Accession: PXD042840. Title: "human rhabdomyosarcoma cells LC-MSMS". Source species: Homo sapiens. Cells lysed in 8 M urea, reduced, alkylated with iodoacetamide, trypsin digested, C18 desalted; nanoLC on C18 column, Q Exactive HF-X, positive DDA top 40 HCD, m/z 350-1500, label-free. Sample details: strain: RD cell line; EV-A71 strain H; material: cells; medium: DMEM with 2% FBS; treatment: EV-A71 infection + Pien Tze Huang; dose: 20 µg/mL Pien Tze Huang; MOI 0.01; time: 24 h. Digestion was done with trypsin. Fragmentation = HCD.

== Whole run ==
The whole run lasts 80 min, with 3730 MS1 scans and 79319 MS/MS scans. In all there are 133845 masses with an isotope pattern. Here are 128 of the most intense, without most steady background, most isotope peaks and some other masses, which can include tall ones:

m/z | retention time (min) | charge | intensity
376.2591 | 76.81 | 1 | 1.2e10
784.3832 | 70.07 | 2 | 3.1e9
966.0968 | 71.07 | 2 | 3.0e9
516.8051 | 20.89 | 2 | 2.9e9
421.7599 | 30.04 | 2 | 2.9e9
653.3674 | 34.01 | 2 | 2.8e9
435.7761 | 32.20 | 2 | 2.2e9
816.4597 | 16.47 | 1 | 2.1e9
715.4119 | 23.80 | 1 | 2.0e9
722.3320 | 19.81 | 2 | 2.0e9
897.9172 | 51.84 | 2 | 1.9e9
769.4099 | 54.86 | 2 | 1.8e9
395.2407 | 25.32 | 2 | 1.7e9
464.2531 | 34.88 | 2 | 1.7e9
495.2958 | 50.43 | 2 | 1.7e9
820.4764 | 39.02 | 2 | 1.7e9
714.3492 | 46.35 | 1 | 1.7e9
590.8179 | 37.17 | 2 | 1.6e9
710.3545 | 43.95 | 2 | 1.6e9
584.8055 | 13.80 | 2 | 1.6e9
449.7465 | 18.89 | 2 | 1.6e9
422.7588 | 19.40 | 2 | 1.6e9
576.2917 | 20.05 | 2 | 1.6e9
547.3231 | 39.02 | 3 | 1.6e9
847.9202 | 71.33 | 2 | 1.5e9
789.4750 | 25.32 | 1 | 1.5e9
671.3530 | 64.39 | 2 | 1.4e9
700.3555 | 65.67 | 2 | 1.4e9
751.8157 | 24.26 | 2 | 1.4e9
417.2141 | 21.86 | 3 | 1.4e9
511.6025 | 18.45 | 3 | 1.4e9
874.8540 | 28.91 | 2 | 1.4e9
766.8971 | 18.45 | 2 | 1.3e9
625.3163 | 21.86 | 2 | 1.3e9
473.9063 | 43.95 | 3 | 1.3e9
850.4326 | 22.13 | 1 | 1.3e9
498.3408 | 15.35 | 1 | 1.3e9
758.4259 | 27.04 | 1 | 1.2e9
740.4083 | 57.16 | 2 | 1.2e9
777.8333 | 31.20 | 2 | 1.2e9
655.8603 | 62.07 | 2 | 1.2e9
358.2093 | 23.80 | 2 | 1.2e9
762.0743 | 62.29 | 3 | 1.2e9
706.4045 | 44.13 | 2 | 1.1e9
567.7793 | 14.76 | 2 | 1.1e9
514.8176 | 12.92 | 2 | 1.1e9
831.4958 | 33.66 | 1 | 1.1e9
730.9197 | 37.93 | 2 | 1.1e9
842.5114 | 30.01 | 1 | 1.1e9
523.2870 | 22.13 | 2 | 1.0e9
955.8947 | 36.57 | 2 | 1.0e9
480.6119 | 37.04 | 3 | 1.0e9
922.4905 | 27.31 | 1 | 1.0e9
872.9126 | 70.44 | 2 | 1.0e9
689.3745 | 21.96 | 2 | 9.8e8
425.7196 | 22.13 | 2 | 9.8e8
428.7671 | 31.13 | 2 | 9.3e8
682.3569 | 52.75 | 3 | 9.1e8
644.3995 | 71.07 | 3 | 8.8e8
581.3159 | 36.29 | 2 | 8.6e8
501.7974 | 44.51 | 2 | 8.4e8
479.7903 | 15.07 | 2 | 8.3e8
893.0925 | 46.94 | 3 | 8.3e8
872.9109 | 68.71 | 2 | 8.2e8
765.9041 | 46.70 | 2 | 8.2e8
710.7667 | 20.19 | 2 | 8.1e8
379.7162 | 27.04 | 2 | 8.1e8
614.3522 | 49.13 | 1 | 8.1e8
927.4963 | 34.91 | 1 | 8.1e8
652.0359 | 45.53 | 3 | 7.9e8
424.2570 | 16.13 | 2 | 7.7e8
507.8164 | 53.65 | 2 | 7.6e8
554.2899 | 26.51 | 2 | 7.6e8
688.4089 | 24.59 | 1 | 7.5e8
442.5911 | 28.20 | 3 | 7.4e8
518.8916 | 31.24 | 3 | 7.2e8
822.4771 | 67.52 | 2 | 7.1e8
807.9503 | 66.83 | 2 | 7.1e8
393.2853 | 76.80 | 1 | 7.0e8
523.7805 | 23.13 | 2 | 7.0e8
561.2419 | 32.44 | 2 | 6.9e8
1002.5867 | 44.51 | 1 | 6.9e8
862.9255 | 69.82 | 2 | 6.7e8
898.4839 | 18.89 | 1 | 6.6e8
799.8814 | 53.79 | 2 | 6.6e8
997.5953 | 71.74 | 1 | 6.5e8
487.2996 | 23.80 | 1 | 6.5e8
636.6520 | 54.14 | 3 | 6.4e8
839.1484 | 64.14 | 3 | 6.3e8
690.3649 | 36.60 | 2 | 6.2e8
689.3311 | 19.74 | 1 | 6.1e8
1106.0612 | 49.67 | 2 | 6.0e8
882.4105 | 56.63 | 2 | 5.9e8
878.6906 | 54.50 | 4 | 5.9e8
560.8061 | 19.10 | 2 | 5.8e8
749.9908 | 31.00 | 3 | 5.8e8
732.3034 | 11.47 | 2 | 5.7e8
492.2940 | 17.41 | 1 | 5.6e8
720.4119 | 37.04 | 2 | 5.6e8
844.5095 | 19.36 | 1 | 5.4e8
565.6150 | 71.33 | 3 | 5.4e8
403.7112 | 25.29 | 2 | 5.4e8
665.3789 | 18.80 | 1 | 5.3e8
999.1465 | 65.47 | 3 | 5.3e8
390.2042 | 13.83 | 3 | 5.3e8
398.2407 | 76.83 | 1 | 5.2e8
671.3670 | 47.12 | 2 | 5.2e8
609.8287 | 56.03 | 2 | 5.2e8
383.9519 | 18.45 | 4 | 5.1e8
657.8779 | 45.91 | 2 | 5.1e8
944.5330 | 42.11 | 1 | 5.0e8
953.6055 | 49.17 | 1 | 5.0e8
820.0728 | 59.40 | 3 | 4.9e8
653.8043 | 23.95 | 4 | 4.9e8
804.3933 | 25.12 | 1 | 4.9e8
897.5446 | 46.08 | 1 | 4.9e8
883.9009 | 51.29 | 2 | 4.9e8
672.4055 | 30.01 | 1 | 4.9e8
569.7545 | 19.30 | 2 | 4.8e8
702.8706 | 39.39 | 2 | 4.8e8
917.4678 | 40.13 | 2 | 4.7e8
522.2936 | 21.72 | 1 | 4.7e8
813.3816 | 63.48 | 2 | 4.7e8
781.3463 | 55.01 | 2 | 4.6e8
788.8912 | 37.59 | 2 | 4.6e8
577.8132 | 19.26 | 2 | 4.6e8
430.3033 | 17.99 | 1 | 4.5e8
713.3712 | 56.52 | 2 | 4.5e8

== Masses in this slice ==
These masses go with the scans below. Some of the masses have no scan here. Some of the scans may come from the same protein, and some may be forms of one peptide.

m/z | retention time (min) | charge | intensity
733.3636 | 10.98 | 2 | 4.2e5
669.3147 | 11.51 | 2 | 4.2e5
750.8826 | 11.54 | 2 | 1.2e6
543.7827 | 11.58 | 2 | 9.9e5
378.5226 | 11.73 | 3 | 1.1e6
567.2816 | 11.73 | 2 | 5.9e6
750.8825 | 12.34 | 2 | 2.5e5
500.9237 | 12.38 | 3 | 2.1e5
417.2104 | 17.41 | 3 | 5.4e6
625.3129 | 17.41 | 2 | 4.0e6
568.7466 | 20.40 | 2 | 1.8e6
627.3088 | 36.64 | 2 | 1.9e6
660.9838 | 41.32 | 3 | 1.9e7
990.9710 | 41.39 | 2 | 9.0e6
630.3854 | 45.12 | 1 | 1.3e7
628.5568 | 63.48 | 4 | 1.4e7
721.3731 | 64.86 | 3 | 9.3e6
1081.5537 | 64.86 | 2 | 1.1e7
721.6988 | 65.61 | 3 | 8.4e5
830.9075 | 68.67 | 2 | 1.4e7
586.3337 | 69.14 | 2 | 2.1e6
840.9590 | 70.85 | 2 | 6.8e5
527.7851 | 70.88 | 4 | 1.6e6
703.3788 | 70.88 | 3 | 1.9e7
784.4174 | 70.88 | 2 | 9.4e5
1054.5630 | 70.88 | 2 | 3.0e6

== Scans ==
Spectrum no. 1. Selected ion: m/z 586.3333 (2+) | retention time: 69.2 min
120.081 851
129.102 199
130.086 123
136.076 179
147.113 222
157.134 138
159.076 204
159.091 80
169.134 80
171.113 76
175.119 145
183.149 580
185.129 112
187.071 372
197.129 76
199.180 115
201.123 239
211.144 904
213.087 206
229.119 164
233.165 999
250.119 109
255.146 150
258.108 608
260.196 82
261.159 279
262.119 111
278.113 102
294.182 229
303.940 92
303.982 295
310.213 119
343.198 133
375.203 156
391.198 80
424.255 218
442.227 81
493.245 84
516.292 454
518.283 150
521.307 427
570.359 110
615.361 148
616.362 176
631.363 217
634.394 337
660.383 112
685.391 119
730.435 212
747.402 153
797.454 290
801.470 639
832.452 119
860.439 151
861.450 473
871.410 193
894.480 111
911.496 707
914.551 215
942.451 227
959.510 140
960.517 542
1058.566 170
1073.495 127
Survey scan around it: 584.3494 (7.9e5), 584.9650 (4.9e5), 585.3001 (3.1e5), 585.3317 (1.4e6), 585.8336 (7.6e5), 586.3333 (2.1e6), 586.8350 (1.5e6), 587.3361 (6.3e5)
Leading candidate: N(+0.98)AAIAVLEELK
How sure: firm, 98%
Not ruled out: nothing close
Protein: Double-stranded RNA-binding protein Staufen homolog 1 (STAU1, O95793)
Peak assignments:
120.081 851 ?
129.102 199 y1-18
130.086 123 y1-17
136.076 179 ?
147.113 222 y1
157.134 138 ?
159.076 204 a2
159.091 80 ?
169.134 80 ?
171.113 76 ?
175.119 145 ?
183.149 580 ?
185.129 112 ?
187.071 372 b2
197.129 76 ?
199.180 115 ?
201.123 239 ?
211.144 904 ?
213.087 206 ?
229.119 164 ?
233.165 999 ?
250.119 109 ?
255.146 150 ?
258.108 608 b3
260.196 82 y2
261.159 279 ?
262.119 111 ?
278.113 102 ?
294.182 229 ?
303.940 92 ?
303.982 295 ?
310.213 119 ?
343.198 133 ?
375.203 156 ?
391.198 80 ?
424.255 218 ?
442.227 81 b5
493.245 84 ?
516.292 454 ?
518.283 150 y4
521.307 427 ?
570.359 110 ?
615.361 148 ?
616.362 176 ?
631.363 217 y5
634.394 337 ?
660.383 112 ?
685.391 119 ?
730.435 212 y6
747.402 153 ?
797.454 290 ?
801.470 639 y7
832.452 119 ?
860.439 151 ?
861.450 473 ?
871.410 193 ?
894.480 111 ?
911.496 707 ?
914.551 215 y8
942.451 227 ?
959.510 140 ?
960.517 542 ?
1058.566 170 ?
1073.495 127 ?

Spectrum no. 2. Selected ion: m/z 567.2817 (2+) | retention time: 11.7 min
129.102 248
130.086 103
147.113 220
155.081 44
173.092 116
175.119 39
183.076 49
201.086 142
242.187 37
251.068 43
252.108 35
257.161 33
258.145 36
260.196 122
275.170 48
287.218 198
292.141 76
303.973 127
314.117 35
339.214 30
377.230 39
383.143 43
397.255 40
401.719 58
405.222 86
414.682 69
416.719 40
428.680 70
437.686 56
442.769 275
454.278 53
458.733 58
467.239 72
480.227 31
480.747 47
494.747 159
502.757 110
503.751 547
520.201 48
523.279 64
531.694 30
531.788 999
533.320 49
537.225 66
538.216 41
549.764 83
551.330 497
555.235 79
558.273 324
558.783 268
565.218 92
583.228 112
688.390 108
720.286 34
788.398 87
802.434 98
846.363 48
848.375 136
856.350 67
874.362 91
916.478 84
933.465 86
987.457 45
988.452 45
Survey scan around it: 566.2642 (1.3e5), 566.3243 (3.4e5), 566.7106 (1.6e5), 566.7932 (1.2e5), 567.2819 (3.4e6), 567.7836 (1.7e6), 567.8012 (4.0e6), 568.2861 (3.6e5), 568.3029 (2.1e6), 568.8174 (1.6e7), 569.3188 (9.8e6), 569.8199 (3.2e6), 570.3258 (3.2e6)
Leading candidate: EAMNHPGHLK
How sure: firm, 99%
Not ruled out: nothing close
Protein: Dihydrofolate reductase (DHFR, P00374)
Peak assignments:
129.102 248 y1-18
130.086 103 y1-17
147.113 220 y1
155.081 44 ?
173.092 116 a2
175.119 39 ?
183.076 49 b2-18
201.086 142 b2
242.187 37 y2-18
251.068 43 ?
252.108 35 ?
257.161 33 ?
258.145 36 ?
260.196 122 y2
275.170 48 ?
287.218 198 ?
292.141 76 int. HPG
303.973 127 ?
314.117 35 b3-18
339.214 30 ?
377.230 39 ?
383.143 43 ?
397.255 40 y3
401.719 58 y7^2
405.222 86 int. PGHL
414.682 69 ?
416.719 40 ?
428.680 70 b8-18^2
437.686 56 b8^2
442.769 275 ?
454.278 53 y4
458.733 58 ?
467.239 72 y8^2
480.227 31 ?
480.747 47 ?
494.747 159 ?
502.757 110 y9^2
503.751 547 ?
520.201 48 ?
523.279 64 ?
531.694 30 ?
531.788 999 ?
533.320 49 ?
537.225 66 ?
538.216 41 ?
549.764 83 ?
551.330 497 y5
555.235 79 a5
558.273 324 parent-18^2
558.783 268 ?
565.218 92 b5-18
583.228 112 b5
688.390 108 y6
720.286 34 ?
788.398 87 ?
802.434 98 y7
846.363 48 a8
848.375 136 ?
856.350 67 b8-18
874.362 91 b8
916.478 84 ?
933.465 86 y8
987.457 45 ?
988.452 45 ?

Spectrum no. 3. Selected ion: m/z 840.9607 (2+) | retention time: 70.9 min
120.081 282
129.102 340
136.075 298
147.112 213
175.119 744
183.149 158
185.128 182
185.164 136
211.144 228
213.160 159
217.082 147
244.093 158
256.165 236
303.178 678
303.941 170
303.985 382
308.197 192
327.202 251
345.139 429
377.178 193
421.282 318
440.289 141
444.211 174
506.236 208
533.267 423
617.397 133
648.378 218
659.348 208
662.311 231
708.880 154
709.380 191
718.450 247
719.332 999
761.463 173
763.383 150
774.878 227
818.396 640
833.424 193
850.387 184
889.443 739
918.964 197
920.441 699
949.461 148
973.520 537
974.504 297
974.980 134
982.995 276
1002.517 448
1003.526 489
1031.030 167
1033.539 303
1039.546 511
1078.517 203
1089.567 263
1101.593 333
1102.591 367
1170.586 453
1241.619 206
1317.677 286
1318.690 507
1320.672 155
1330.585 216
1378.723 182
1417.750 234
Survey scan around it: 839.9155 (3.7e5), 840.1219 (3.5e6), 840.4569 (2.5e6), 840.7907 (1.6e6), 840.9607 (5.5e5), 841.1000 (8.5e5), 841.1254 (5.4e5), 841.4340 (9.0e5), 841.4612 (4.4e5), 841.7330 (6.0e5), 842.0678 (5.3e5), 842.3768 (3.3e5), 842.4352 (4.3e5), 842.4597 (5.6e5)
Leading candidate: LAAALAHISGATSVDQR
How sure: firm, 99%
Not ruled out: nothing close
Protein: Nucleolar RNA helicase 2 (DDX21, Q9NR30)
Peak assignments:
120.081 282 ?
129.102 340 ?
136.075 298 ?
147.112 213 ?
175.119 744 y1
183.149 158 ?
185.128 182 b2
185.164 136 ?
211.144 228 ?
213.160 159 ?
217.082 147 ?
244.093 158 ?
256.165 236 b3
303.178 678 y2
303.941 170 ?
303.985 382 ?
308.197 192 ?
327.202 251 b4
345.139 429 ?
377.178 193 ?
421.282 318 ?
440.289 141 b5
444.211 174 ?
506.236 208 ?
533.267 423 ?
617.397 133 ?
648.378 218 b7
659.348 208 ?
662.311 231 ?
708.880 154 ?
709.380 191 ?
718.450 247 ?
719.332 999 ?
761.463 173 b8
763.383 150 ?
774.878 227 ?
818.396 640 ?
833.424 193 ?
850.387 184 ?
889.443 739 ?
918.964 197 ?
920.441 699 y9
949.461 148 ?
973.520 537 ?
974.504 297 ?
974.980 134 ?
982.995 276 ?
1002.517 448 ?
1003.526 489 ?
1031.030 167 ?
1033.539 303 y10
1039.546 511 ?
1078.517 203 ?
1089.567 263 ?
1101.593 333 ?
1102.591 367 ?
1170.586 453 y11
1241.619 206 y12
1317.677 286 ?
1318.690 507 ?
1320.672 155 ?
1330.585 216 ?
1378.723 182 b15
1417.750 234 ?

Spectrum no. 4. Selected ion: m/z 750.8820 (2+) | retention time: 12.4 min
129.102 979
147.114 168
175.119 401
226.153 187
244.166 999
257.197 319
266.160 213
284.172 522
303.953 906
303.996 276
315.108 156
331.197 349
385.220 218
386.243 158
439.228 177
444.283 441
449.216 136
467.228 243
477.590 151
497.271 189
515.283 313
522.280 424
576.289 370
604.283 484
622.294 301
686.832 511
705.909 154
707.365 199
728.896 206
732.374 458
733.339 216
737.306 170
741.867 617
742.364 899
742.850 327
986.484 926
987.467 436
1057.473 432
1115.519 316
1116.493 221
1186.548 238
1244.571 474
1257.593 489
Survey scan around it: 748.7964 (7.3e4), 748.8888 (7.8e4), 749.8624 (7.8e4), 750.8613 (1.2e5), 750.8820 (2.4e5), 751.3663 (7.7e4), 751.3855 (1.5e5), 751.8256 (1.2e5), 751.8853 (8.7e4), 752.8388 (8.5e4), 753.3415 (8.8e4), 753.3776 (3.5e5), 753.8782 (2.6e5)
Leading candidate: KKEEPSQN(+0.98)DISPK
How sure: good, 90%
Not ruled out: KKEEPSQ(+0.98)NDISPK (speculative, 5%)
The peaks do not settle the modification site.
Protein: Nucleolar RNA helicase 2 (DDX21, Q9NR30)
Peak assignments, taking the likeliest candidate:
129.102 979 y1-18
147.114 168 y1
175.119 401 ?
226.153 187 y2-18
244.166 999 y2
257.197 319 b2
266.160 213 ?
284.172 522 ?
303.953 906 ?
303.996 276 ?
315.108 156 ?
331.197 349 y3
385.220 218 ?
386.243 158 b3
439.228 177 ?
444.283 441 y4
449.216 136 ?
467.228 243 ?
477.590 151 ?
497.271 189 b4-18
515.283 313 b4
522.280 424 ?
576.289 370 ?
604.283 484 ?
622.294 301 ?
686.832 511 y12^2
705.909 154 ?
707.365 199 ?
728.896 206 ?
732.374 458 ?
733.339 216 ?
737.306 170 ?
741.867 617 parent-18^2
742.364 899 parent-17^2
742.850 327 ?
986.484 926 y9
987.467 436 ?
1057.473 432 b9
1115.519 316 y10
1116.493 221 ?
1186.548 238 ?
1244.571 474 y11
1257.593 489 b11

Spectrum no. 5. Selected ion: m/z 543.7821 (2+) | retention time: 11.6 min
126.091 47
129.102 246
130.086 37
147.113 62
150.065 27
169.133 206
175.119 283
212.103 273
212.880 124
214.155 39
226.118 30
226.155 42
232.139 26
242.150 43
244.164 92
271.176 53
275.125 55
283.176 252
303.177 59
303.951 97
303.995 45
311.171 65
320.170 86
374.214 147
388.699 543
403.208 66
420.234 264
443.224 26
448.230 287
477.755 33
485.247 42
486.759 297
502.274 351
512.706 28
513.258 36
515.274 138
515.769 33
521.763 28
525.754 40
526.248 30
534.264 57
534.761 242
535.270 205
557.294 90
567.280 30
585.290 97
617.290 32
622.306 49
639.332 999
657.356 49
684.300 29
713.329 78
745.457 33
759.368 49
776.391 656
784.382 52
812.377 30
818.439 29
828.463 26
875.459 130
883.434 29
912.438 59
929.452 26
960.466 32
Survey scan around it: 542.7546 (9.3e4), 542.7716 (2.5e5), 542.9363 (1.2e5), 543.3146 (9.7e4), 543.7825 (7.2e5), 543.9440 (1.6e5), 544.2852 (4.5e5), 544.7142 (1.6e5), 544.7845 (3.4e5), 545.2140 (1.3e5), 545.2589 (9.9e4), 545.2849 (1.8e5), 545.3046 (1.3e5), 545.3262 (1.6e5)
Leading candidate: GGPVHHQAQR
How sure: firm, 99%
Not ruled out: nothing close
Protein: ELAV-like protein 1 (ELAVL1, Q15717)
Peak assignments:
126.091 47 ?
129.102 246 ?
130.086 37 ?
147.113 62 ?
150.065 27 ?
169.133 206 ?
175.119 283 y1
212.103 273 b3
212.880 124 ?
214.155 39 ?
226.118 30 ?
226.155 42 ?
232.139 26 ?
242.150 43 ?
244.164 92 ?
271.176 53 ?
275.125 55 int. HH
283.176 252 a4
303.177 59 y2
303.951 97 ?
303.995 45 ?
311.171 65 b4
320.170 86 y5^2
374.214 147 y3
388.699 543 y6^2
403.208 66 ?
420.234 264 a5
443.224 26 ?
448.230 287 b5
477.755 33 ?
485.247 42 y4-17
486.759 297 y8^2
502.274 351 y4
512.706 28 ?
513.258 36 ?
515.274 138 y9^2
515.769 33 ?
521.763 28 ?
525.754 40 ?
526.248 30 ?
534.264 57 ?
534.761 242 ?
535.270 205 parent-17^2
557.294 90 a6
567.280 30 b6-18
585.290 97 b6
617.290 32 ?
622.306 49 y5-17
639.332 999 y5
657.356 49 ?
684.300 29 ?
713.329 78 ?
745.457 33 ?
759.368 49 y6-17
776.391 656 y6
784.382 52 b8
812.377 30 ?
818.439 29 ?
828.463 26 ?
875.459 130 y7
883.434 29 ?
912.438 59 b9
929.452 26 ?
960.466 32 ?

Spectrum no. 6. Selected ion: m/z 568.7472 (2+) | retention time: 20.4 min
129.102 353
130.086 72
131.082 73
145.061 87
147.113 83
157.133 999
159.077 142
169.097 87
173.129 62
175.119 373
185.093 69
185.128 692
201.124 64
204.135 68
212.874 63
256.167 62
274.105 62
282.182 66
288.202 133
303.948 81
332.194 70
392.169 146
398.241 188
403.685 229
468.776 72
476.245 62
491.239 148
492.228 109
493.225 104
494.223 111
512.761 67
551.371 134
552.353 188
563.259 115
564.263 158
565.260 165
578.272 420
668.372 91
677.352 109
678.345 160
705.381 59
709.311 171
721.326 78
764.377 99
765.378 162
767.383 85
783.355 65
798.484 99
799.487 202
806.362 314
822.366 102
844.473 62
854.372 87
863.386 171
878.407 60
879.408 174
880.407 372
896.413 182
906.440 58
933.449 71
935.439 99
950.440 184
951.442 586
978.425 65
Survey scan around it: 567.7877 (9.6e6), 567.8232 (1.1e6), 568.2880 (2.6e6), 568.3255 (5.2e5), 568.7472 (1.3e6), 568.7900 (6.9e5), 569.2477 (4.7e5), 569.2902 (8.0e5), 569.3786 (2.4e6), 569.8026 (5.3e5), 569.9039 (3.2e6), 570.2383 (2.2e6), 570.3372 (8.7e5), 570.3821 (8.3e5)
Leading candidate: TGN(+0.98)GPMSVC(+57.02)GR
How sure: firm, 99%
Not ruled out: nothing close
Protein: Double-stranded RNA-binding protein Staufen homolog 1 (STAU1, O95793)
Peak assignments:
129.102 353 ?
130.086 72 ?
131.082 73 a2
145.061 87 ?
147.113 83 ?
157.133 999 ?
159.077 142 b2
169.097 87 ?
173.129 62 ?
175.119 373 y1
185.093 69 ?
185.128 692 ?
201.124 64 ?
204.135 68 ?
212.874 63 ?
256.167 62 ?
274.105 62 b3
282.182 66 ?
288.202 133 ?
303.948 81 ?
332.194 70 ?
392.169 146 y3
398.241 188 ?
403.685 229 y7^2
468.776 72 ?
476.245 62 ?
491.239 148 y4
492.228 109 ?
493.225 104 ?
494.223 111 ?
512.761 67 ?
551.371 134 ?
552.353 188 ?
563.259 115 ?
564.263 158 ?
565.260 165 ?
578.272 420 y5
668.372 91 ?
677.352 109 ?
678.345 160 ?
705.381 59 ?
709.311 171 y6
721.326 78 ?
764.377 99 ?
765.378 162 ?
767.383 85 ?
783.355 65 ?
798.484 99 ?
799.487 202 ?
806.362 314 y7
822.366 102 ?
844.473 62 ?
854.372 87 ?
863.386 171 y8
878.407 60 ?
879.408 174 ?
880.407 372 ?
896.413 182 ?
906.440 58 ?
933.449 71 ?
935.439 99 ?
950.440 184 ?
951.442 586 ?
978.425 65 y9

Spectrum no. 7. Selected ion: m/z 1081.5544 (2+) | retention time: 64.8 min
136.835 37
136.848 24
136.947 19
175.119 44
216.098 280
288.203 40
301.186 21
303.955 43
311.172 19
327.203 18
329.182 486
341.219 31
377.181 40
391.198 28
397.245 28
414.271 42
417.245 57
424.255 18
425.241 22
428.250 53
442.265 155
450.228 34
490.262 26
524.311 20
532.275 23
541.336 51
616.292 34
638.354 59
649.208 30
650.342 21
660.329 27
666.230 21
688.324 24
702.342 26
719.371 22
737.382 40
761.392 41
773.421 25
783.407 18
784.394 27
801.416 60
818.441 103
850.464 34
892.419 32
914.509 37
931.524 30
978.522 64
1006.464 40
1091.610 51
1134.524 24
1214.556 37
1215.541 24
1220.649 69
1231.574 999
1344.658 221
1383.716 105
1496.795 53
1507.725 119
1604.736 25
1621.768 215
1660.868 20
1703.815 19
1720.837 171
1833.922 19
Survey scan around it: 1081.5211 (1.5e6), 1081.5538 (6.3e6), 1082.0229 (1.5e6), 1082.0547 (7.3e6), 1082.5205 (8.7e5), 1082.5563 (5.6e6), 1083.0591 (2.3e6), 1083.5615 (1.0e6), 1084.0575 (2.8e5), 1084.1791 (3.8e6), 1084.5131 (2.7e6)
Leading candidate: TNLIVNYLPQNMTQDELR
How sure: firm, 99%
Not ruled out: nothing close
Protein: ELAV-like protein 1 (ELAVL1, Q15717)
Peak assignments:
136.835 37 ?
136.848 24 ?
136.947 19 ?
175.119 44 y1
216.098 280 b2
288.203 40 y2
301.186 21 a3
303.955 43 ?
311.172 19 b3-18
327.203 18 int. IVN
329.182 486 b3
341.219 31 int. NLI
377.181 40 int. VNY
391.198 28 int. NYL
397.245 28 ?
414.271 42 a4
417.245 57 y3
424.255 18 b4-18
425.241 22 b4-17
428.250 53 ?
442.265 155 b4
450.228 34 ?
490.262 26 ?
524.311 20 b5-17
532.275 23 y4
541.336 51 b5
616.292 34 y10^2
638.354 59 b6-17
649.208 30 ?
650.342 21 ?
660.329 27 y5
666.230 21 ?
688.324 24 ?
702.342 26 ?
719.371 22 ?
737.382 40 ?
761.392 41 ?
773.421 25 ?
783.407 18 ?
784.394 27 ?
801.416 60 b7-17
818.441 103 b7
850.464 34 ?
892.419 32 y7
914.509 37 ?
931.524 30 b8
978.522 64 ?
1006.464 40 y8
1091.610 51 ?
1134.524 24 y9
1214.556 37 y10-17
1215.541 24 ?
1220.649 69 ?
1231.574 999 y10
1344.658 221 y11
1383.716 105 b12-18
1496.795 53 ?
1507.725 119 y12
1604.736 25 y13-17
1621.768 215 y13
1660.868 20 ?
1703.815 19 y14-17
1720.837 171 y14
1833.922 19 y15

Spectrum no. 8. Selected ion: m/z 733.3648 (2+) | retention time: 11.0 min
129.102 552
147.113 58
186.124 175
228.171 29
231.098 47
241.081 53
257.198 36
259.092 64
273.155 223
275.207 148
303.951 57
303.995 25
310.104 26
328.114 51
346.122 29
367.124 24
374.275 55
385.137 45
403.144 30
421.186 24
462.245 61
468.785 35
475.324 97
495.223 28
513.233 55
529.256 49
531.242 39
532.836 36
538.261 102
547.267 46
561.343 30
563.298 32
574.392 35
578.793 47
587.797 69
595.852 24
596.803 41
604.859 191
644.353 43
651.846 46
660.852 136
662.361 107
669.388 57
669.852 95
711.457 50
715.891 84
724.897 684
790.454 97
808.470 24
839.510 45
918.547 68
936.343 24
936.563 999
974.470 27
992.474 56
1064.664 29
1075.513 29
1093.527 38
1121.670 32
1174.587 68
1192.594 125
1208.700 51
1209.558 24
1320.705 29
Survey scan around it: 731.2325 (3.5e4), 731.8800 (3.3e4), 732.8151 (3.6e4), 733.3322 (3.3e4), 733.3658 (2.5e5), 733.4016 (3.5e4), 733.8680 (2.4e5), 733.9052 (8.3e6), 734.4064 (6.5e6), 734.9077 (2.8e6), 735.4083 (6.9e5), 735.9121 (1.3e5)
Leading candidate: not identified
A peptide near this m/z would explain some peaks: EESGKPGAHVTVKK/2 at m/z 733.90, with y1 147.113, b2 259.092, y2 275.207, b3 346.122, y3 374.275, b4 403.144, y4 475.324, b5 531.242, y5 574.392, y8 839.510, y9 936.563, b10 992.474, y10 1064.664, b11 1093.527, b12 1192.594

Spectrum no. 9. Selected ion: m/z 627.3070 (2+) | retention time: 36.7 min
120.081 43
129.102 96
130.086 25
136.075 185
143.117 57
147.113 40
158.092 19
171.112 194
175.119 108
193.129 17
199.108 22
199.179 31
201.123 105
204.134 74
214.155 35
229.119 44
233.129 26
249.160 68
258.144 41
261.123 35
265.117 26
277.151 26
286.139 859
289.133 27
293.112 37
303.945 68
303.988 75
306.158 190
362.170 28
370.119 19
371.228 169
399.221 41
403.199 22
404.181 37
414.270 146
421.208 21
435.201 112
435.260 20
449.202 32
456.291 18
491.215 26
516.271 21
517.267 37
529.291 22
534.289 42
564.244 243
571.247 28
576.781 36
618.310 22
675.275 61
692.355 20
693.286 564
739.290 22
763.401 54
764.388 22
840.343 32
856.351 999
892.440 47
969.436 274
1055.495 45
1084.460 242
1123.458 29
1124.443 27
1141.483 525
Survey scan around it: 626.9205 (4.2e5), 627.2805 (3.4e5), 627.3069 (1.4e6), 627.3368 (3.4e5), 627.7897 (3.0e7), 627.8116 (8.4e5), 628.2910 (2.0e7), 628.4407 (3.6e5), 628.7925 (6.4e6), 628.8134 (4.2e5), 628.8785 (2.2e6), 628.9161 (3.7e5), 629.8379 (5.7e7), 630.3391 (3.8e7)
Leading candidate: TPYEAYDPIGK
How sure: firm, 99%
Not ruled out: nothing close
Protein: Kin of IRRE-like protein 1 (KIRREL1, Q96J84)
Peak assignments:
120.081 43 ?
129.102 96 y1-18
130.086 25 y1-17
136.075 185 Y immonium
143.117 57 ?
147.113 40 y1
158.092 19 ?
171.112 194 a2
175.119 108 ?
193.129 17 ?
199.108 22 b2
199.179 31 ?
201.123 105 ?
204.134 74 y2
214.155 35 ?
229.119 44 ?
233.129 26 ?
249.160 68 ?
258.144 41 ?
261.123 35 ?
265.117 26 ?
277.151 26 ?
286.139 859 ?
289.133 27 ?
293.112 37 ?
303.945 68 ?
303.988 75 ?
306.158 190 ?
362.170 28 b3
370.119 19 ?
371.228 169 ?
399.221 41 ?
403.199 22 ?
404.181 37 ?
414.270 146 y4
421.208 21 ?
435.201 112 ?
435.260 20 ?
449.202 32 ?
456.291 18 ?
491.215 26 b4
516.271 21 ?
517.267 37 ?
529.291 22 y5
534.289 42 ?
564.244 243 ?
571.247 28 ?
576.781 36 y10^2
618.310 22 parent-18^2
675.275 61 ?
692.355 20 y6
693.286 564 ?
739.290 22 ?
763.401 54 y7
764.388 22 ?
840.343 32 b7
856.351 999 ?
892.440 47 y8
969.436 274 ?
1055.495 45 y9
1084.460 242 ?
1123.458 29 ?
1124.443 27 ?
1141.483 525 ?
Likely co-fragmented peptide: LGDLYEEEMR/2 at m/z 627.79, with y1 175.119, b3 286.139, y2 306.158, b4 399.221, y3 435.201, y4 564.244, y5 693.286, y6 856.351, y7 969.436, y8 1084.460, y9 1141.483

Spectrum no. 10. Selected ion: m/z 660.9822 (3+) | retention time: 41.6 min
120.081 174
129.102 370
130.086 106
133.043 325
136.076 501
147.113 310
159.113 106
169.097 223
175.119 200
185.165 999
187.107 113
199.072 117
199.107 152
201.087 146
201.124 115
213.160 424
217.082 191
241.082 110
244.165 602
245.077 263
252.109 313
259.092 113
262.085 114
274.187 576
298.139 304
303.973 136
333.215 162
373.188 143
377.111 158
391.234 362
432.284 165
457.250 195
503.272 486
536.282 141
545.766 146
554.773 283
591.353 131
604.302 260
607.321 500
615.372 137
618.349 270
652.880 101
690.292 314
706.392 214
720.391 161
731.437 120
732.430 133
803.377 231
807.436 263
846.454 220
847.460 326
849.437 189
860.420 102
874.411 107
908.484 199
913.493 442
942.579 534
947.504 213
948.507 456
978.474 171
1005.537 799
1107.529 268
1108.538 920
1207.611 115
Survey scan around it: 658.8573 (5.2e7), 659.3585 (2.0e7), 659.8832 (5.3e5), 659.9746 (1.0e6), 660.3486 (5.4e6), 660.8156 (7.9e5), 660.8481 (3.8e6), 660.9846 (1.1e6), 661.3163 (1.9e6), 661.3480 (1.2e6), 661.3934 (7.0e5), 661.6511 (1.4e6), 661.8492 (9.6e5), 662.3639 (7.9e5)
Leading candidate: SDKTEEIAEEEETVFPK
How sure: firm, 99%
Not ruled out: nothing close
Protein: Nucleolar RNA helicase 2 (DDX21, Q9NR30)
Peak assignments:
120.081 174 F immonium
129.102 370 y1-18
130.086 106 y1-17
133.043 325 ?
136.076 501 ?
147.113 310 y1
159.113 106 ?
169.097 223 ?
175.119 200 ?
185.165 999 ?
187.107 113 ?
199.072 117 ?
199.107 152 ?
201.087 146 ?
201.124 115 ?
213.160 424 ?
217.082 191 ?
241.082 110 ?
244.165 602 y2
245.077 263 ?
252.109 313 ?
259.092 113 ?
262.085 114 ?
274.187 576 ?
298.139 304 ?
303.973 136 ?
333.215 162 ?
373.188 143 ?
377.111 158 ?
391.234 362 y3
432.284 165 ?
457.250 195 ?
503.272 486 ?
536.282 141 ?
545.766 146 ?
554.773 283 ?
591.353 131 y5
604.302 260 ?
607.321 500 ?
615.372 137 ?
618.349 270 ?
652.880 101 ?
690.292 314 b6
706.392 214 ?
720.391 161 y6
731.437 120 ?
732.430 133 ?
803.377 231 b7
807.436 263 ?
846.454 220 ?
847.460 326 ?
849.437 189 y7
860.420 102 ?
874.411 107 b8
908.484 199 ?
913.493 442 ?
942.579 534 ?
947.504 213 ?
948.507 456 ?
978.474 171 y8
1005.537 799 ?
1107.529 268 y9
1108.538 920 ?
1207.611 115 ?

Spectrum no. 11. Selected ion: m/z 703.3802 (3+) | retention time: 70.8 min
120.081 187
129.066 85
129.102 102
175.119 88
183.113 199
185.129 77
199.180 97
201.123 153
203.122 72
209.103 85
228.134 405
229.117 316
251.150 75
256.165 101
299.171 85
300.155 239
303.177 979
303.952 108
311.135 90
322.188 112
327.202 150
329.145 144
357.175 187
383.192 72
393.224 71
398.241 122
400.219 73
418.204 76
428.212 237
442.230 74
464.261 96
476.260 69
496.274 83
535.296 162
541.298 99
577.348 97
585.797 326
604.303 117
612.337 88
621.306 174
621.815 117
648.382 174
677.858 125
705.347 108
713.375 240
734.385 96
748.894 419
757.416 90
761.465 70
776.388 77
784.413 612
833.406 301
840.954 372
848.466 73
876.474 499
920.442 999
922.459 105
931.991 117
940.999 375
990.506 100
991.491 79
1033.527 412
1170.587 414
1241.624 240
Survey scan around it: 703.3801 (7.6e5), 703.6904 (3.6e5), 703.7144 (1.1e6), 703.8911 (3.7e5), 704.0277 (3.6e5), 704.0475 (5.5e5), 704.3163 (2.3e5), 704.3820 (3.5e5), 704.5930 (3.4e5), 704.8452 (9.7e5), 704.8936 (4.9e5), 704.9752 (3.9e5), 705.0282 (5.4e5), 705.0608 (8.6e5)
Relative to scan 3, this peptide measures about 427.21 Da heavier. Shared peaks include scan 3's y1, y2, y9, y10, y11 and y12. Moved by the same mass: scan 3's b2 to 612.337 (b7 here).
Leading candidate: GAVEALAAALAHISGATSVDQR
How sure: firm, 99%
Not ruled out: nothing close
Protein: Nucleolar RNA helicase 2 (DDX21, Q9NR30)
Peak assignments:
120.081 187 ?
129.066 85 b2
129.102 102 ?
175.119 88 y1
183.113 199 int. IS-18
185.129 77 int. AL
199.180 97 ?
201.123 153 int. IS
203.122 72 ?
209.103 85 int. AH
228.134 405 b3
229.117 316 int. VE
251.150 75 int. HI
256.165 101 int. ALA
299.171 85 ?
300.155 239 int. AVE
303.177 979 y2
303.952 108 ?
311.135 90 ?
322.188 112 int. LAH
327.202 150 int. ALAA
329.145 144 ?
357.175 187 b4
383.192 72 ?
393.224 71 int. ALAH
398.241 122 ?
400.219 73 a5
418.204 76 y3
428.212 237 b5
442.230 74 ?
464.261 96 ?
476.260 69 ?
496.274 83 ?
535.296 162 ?
541.298 99 b6
577.348 97 ?
585.797 326 y11^2
604.303 117 y5
612.337 88 b7
621.306 174 ?
621.815 117 ?
648.382 174 ?
677.858 125 y13^2
705.347 108 y6
713.375 240 y14^2
734.385 96 ?
748.894 419 y15^2
757.416 90 ?
761.465 70 ?
776.388 77 y7
784.413 612 y16^2
833.406 301 y8
840.954 372 y17^2
848.466 73 ?
876.474 499 y18^2
920.442 999 y9
922.459 105 ?
931.991 117 y19-18^2
940.999 375 y19^2
990.506 100 ?
991.491 79 ?
1033.527 412 y10
1170.587 414 y11
1241.624 240 y12

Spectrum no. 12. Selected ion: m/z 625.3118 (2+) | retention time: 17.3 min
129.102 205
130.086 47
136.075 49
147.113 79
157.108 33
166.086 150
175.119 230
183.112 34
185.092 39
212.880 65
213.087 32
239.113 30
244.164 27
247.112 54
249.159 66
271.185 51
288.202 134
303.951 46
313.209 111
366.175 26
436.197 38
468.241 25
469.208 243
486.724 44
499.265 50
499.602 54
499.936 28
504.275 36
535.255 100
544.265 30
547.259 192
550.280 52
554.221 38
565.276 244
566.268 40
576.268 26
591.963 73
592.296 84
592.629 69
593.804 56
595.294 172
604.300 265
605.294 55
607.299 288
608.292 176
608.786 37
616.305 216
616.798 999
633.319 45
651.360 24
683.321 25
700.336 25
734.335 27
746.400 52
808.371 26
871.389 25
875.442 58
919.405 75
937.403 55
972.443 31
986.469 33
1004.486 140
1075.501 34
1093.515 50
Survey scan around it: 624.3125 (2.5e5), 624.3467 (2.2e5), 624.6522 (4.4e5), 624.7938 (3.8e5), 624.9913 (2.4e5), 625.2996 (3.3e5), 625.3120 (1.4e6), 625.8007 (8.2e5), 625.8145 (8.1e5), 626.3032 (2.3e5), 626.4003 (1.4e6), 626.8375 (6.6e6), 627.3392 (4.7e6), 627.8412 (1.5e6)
Leading candidate: RREEEMMIR
How sure: firm, 99%
Not ruled out: nothing close
Protein: Splicing factor, proline- and glutamine-rich (SFPQ, P23246)
Peak assignments:
129.102 205 ?
130.086 47 ?
136.075 49 ?
147.113 79 ?
157.108 33 y1-18
166.086 150 ?
175.119 230 y1
183.112 34 ?
185.092 39 ?
212.880 65 ?
213.087 32 ?
239.113 30 ?
244.164 27 ?
247.112 54 ?
249.159 66 ?
271.185 51 ?
288.202 134 y2
303.951 46 ?
313.209 111 b2
366.175 26 ?
436.197 38 ?
468.241 25 ?
469.208 243 y7^2
486.724 44 ?
499.265 50 ?
499.602 54 ?
499.936 28 ?
504.275 36 ?
535.255 100 ?
544.265 30 ?
547.259 192 y8^2
550.280 52 y4
554.221 38 ?
565.276 244 ?
566.268 40 ?
576.268 26 ?
591.963 73 ?
592.296 84 ?
592.629 69 ?
593.804 56 ?
595.294 172 ?
604.300 265 ?
605.294 55 ?
607.299 288 ?
608.292 176 ?
608.786 37 ?
616.305 216 parent-18^2
616.798 999 parent-17^2
633.319 45 ?
651.360 24 ?
683.321 25 ?
700.336 25 b5
734.335 27 ?
746.400 52 ?
808.371 26 y6
871.389 25 ?
875.442 58 ?
919.405 75 y7-18
937.403 55 y7
972.443 31 ?
986.469 33 ?
1004.486 140 ?
1075.501 34 b8
1093.515 50 y8

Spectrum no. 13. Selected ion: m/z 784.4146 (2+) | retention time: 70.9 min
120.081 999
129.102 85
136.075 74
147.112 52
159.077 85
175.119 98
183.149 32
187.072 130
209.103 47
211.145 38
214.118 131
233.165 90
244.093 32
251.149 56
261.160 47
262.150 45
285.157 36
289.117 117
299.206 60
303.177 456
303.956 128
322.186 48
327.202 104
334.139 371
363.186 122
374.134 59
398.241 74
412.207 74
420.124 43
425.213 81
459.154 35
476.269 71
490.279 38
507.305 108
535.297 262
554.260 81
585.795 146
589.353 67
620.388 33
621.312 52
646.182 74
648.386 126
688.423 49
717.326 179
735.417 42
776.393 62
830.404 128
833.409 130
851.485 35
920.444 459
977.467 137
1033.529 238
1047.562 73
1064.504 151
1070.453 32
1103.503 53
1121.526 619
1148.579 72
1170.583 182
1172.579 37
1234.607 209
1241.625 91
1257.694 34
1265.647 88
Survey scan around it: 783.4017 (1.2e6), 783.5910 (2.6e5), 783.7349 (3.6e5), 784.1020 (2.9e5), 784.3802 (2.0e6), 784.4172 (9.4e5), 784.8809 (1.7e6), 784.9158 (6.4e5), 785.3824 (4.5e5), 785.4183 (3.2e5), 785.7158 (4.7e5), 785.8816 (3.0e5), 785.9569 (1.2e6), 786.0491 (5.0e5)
Compared with scan 3, the neutral mass is about 113.09 Da lighter. Recurring here: scan 3's y1, y2, y9, y10, y11 and y12. Shifted by that mass: scan 3's b5 to 327.202 (b4 here), b7 to 535.297 (b6 here), b8 to 648.386 (b7 here), b15 to 1265.647 (b14 here).
Leading candidate: AAALAHISGATSVDQR
How sure: firm, 99%
Not ruled out: nothing close
Protein: Nucleolar RNA helicase 2 (DDX21, Q9NR30)
Peak assignments:
120.081 999 ?
129.102 85 ?
136.075 74 ?
147.112 52 ?
159.077 85 ?
175.119 98 y1
183.149 32 ?
187.072 130 ?
209.103 47 ?
211.145 38 ?
214.118 131 b3
233.165 90 ?
244.093 32 ?
251.149 56 ?
261.160 47 ?
262.150 45 ?
285.157 36 ?
289.117 117 ?
299.206 60 a4
303.177 456 y2
303.956 128 ?
322.186 48 int. LAH
327.202 104 b4
334.139 371 ?
363.186 122 ?
374.134 59 ?
398.241 74 b5
412.207 74 ?
420.124 43 ?
425.213 81 ?
459.154 35 ?
476.269 71 ?
490.279 38 ?
507.305 108 a6
535.297 262 b6
554.260 81 ?
585.795 146 y11^2
589.353 67 ?
620.388 33 a7
621.312 52 y12^2
646.182 74 ?
648.386 126 b7
688.423 49 ?
717.326 179 ?
735.417 42 b8
776.393 62 y7
830.404 128 ?
833.409 130 y8
851.485 35 ?
920.444 459 y9
977.467 137 ?
1033.529 238 y10
1047.562 73 ?
1064.504 151 ?
1070.453 32 ?
1103.503 53 ?
1121.526 619 ?
1148.579 72 ?
1170.583 182 y11
1172.579 37 ?
1234.607 209 ?
1241.625 91 y12
1257.694 34 ?
1265.647 88 b14

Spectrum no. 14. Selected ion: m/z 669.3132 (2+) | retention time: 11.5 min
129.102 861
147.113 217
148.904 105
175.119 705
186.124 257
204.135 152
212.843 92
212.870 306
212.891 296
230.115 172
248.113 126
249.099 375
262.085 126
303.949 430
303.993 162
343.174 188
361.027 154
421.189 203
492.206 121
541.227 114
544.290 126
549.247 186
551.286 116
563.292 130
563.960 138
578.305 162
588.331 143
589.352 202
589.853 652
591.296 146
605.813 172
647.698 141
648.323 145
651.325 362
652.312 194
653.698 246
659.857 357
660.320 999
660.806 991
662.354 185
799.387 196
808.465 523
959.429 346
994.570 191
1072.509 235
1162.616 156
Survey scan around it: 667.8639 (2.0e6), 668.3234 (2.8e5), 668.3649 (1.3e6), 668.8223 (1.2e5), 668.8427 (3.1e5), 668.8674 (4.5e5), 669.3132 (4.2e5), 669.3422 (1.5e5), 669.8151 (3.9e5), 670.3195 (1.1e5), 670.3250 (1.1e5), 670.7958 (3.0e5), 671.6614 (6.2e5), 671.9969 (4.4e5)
Leading candidate: QHIC(+57.02)HIQGC(+57.02)GK
How sure: firm, 99%
Not ruled out: nothing close
Protein: Transcription factor Sp1 (SP1, P08047)
Peak assignments:
129.102 861 y1-18
147.113 217 y1
148.904 105 ?
175.119 705 ?
186.124 257 y2-18
204.135 152 y2
212.843 92 ?
212.870 306 ?
212.891 296 ?
230.115 172 ?
248.113 126 b2-18
249.099 375 b2-17
262.085 126 ?
303.949 430 ?
303.993 162 ?
343.174 188 ?
361.027 154 ?
421.189 203 y4
492.206 121 ?
541.227 114 ?
544.290 126 ?
549.247 186 y5
551.286 116 ?
563.292 130 ?
563.960 138 ?
578.305 162 ?
588.331 143 ?
589.352 202 ?
589.853 652 ?
591.296 146 ?
605.813 172 ?
647.698 141 ?
648.323 145 ?
651.325 362 ?
652.312 194 ?
653.698 246 ?
659.857 357 ?
660.320 999 parent-18^2
660.806 991 parent-17^2
662.354 185 ?
799.387 196 y7
808.465 523 ?
959.429 346 y8
994.570 191 ?
1072.509 235 y9
1162.616 156 ?

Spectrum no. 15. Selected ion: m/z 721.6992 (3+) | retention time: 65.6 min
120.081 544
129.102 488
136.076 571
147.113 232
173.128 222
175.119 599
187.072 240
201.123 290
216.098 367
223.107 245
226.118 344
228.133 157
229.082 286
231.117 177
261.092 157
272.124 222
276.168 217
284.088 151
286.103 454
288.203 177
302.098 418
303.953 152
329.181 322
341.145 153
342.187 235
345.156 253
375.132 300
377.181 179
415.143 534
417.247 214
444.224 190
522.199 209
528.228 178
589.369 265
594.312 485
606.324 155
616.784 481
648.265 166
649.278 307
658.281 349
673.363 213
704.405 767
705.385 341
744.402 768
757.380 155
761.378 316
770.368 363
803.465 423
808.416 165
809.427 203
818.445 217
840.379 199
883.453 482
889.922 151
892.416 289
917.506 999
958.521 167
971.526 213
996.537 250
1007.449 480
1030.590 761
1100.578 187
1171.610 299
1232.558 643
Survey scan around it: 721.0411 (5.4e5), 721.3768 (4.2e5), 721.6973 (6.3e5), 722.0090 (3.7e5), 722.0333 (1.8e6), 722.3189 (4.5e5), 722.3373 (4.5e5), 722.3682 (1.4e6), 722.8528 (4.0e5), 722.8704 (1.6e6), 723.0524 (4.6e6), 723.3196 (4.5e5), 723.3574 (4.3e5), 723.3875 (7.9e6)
Relative to scan 7, this peptide measures about 0.98 Da heavier. Recurring here: that scan's b2, b3, b7, y1, y2, y3 and y7. Shifted by that mass, divided by the ion's charge: scan 7's y8 to 1007.449, y10 to 1232.558, y10^2 to 616.784.
Leading candidate: TNLIVNYLPQN(+0.98)MTQDELR
How sure: firm, 98%
Not ruled out: nothing close
Protein: ELAV-like protein 1 (ELAVL1, Q15717)
Peak assignments:
120.081 544 ?
129.102 488 ?
136.076 571 Y immonium
147.113 232 ?
173.128 222 ?
175.119 599 y1
187.072 240 ?
201.123 290 ?
216.098 367 b2
223.107 245 ?
226.118 344 ?
228.133 157 ?
229.082 286 ?
231.117 177 ?
261.092 157 ?
272.124 222 ?
276.168 217 ?
284.088 151 ?
286.103 454 ?
288.203 177 y2
302.098 418 ?
303.953 152 ?
329.181 322 b3
341.145 153 int. PQN(+0.98)
342.187 235 ?
345.156 253 ?
375.132 300 int. QN(+0.98)M
377.181 179 int. VNY
415.143 534 ?
417.247 214 y3
444.224 190 ?
522.199 209 ?
528.228 178 ?
589.369 265 ?
594.312 485 ?
606.324 155 ?
616.784 481 y10^2
648.265 166 ?
649.278 307 ?
658.281 349 ?
673.363 213 ?
704.405 767 ?
705.385 341 ?
744.402 768 ?
757.380 155 ?
761.378 316 y6
770.368 363 ?
803.465 423 ?
808.416 165 ?
809.427 203 ?
818.445 217 b7
840.379 199 ?
883.453 482 ?
889.922 151 ?
892.416 289 y7
917.506 999 ?
958.521 167 ?
971.526 213 ?
996.537 250 ?
1007.449 480 y8
1030.590 761 ?
1100.578 187 ?
1171.610 299 ?
1232.558 643 y10

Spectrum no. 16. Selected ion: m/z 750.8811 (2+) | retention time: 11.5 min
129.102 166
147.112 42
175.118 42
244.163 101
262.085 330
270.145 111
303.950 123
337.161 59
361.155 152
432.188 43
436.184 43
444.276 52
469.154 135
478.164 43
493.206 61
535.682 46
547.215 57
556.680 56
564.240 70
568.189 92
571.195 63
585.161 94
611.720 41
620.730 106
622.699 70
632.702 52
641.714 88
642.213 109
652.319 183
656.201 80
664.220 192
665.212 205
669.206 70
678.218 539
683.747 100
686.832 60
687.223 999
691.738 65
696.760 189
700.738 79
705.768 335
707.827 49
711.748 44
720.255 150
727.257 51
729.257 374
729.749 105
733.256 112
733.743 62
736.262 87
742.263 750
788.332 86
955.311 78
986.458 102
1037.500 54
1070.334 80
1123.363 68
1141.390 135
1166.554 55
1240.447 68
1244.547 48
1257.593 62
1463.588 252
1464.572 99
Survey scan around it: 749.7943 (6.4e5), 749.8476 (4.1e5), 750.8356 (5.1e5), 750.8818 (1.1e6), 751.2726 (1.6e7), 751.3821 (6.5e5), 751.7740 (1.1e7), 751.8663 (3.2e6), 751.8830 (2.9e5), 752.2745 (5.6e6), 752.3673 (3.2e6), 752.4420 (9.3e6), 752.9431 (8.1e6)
Same precursor as scan 4. Shared peaks include that scan's b11, y1, y2, y4, y11 and y12^2.
Leading candidate: KKEEPSQN(+0.98)DISPK
How sure: tentative, 50%
Not ruled out: nothing close
Protein: Nucleolar RNA helicase 2 (DDX21, Q9NR30), if the peptide is right
Peak assignments:
129.102 166 y1-18
147.112 42 y1
175.118 42 ?
244.163 101 y2
262.085 330 ?
270.145 111 ?
303.950 123 ?
337.161 59 ?
361.155 152 ?
432.188 43 ?
436.184 43 ?
444.276 52 y4
469.154 135 ?
478.164 43 ?
493.206 61 ?
535.682 46 ?
547.215 57 ?
556.680 56 ?
564.240 70 ?
568.189 92 ?
571.195 63 ?
585.161 94 ?
611.720 41 ?
620.730 106 ?
622.699 70 ?
632.702 52 ?
641.714 88 ?
642.213 109 ?
652.319 183 ?
656.201 80 ?
664.220 192 ?
665.212 205 ?
669.206 70 ?
678.218 539 ?
683.747 100 ?
686.832 60 y12^2
687.223 999 ?
691.738 65 ?
696.760 189 ?
700.738 79 ?
705.768 335 ?
707.827 49 ?
711.748 44 ?
720.255 150 ?
727.257 51 ?
729.257 374 ?
729.749 105 ?
733.256 112 ?
733.743 62 ?
736.262 87 ?
742.263 750 ?
788.332 86 ?
955.311 78 ?
986.458 102 y9
1037.500 54 ?
1070.334 80 ?
1123.363 68 ?
1141.390 135 ?
1166.554 55 ?
1240.447 68 ?
1244.547 48 y11
1257.593 62 b11
1463.588 252 ?
1464.572 99 ?

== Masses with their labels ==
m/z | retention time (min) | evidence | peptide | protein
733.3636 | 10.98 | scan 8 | not assigned | -
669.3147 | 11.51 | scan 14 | QHIC(+57.02)HIQGC(+57.02)GK | SP1
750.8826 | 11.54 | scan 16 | KKEEPSQN(+0.98)DISPK (uncertain) | DDX21, if the peptide is right
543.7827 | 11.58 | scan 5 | GGPVHHQAQR | ELAVL1
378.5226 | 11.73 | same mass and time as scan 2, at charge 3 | EAMNHPGHLK | DHFR
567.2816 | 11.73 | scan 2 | EAMNHPGHLK | DHFR
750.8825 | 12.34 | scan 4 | KKEEPSQN(+0.98)DISPK (site uncertain) | DDX21
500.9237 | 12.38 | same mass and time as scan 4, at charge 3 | KKEEPSQN(+0.98)DISPK (site uncertain) | DDX21
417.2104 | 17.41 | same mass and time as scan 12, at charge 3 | RREEEMMIR | SFPQ
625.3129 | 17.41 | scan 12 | RREEEMMIR | SFPQ
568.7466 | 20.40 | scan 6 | TGN(+0.98)GPMSVC(+57.02)GR | STAU1
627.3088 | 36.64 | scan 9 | TPYEAYDPIGK | KIRREL1
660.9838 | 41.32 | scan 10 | SDKTEEIAEEEETVFPK | DDX21
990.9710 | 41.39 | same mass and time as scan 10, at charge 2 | SDKTEEIAEEEETVFPK | DDX21
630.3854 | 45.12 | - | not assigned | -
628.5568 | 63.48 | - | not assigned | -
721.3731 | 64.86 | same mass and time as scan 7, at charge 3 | TNLIVNYLPQNMTQDELR | ELAVL1
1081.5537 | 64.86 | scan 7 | TNLIVNYLPQNMTQDELR | ELAVL1
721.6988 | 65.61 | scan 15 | TNLIVNYLPQN(+0.98)MTQDELR | ELAVL1
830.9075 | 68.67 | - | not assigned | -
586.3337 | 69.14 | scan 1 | N(+0.98)AAIAVLEELK | STAU1
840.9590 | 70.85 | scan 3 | LAAALAHISGATSVDQR | DDX21
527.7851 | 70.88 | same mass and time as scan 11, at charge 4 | GAVEALAAALAHISGATSVDQR | DDX21
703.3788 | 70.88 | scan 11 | GAVEALAAALAHISGATSVDQR | DDX21
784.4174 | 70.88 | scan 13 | AAALAHISGATSVDQR | DDX21
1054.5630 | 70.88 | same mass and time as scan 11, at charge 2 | GAVEALAAALAHISGATSVDQR | DDX21

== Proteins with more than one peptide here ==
- Scans 1 and 6: 2 peptides of Double-stranded RNA-binding protein Staufen homolog 1 (STAU1, O95793). These scans cover residues 240-250 and 566-576 of its 577 residues.
- Scans 3, 4, 10, 11 and 13: 5 peptides of Nucleolar RNA helicase 2 (DDX21, Q9NR30). These scans cover residues 38-54, 79-91 and 606-627 of its 783 residues. Scan 16 may belong here too.
- Scans 5, 7 and 15: 2 peptides of ELAV-like protein 1 (ELAVL1, Q15717). These scans cover residues 20-37 and 208-217 of its 326 residues.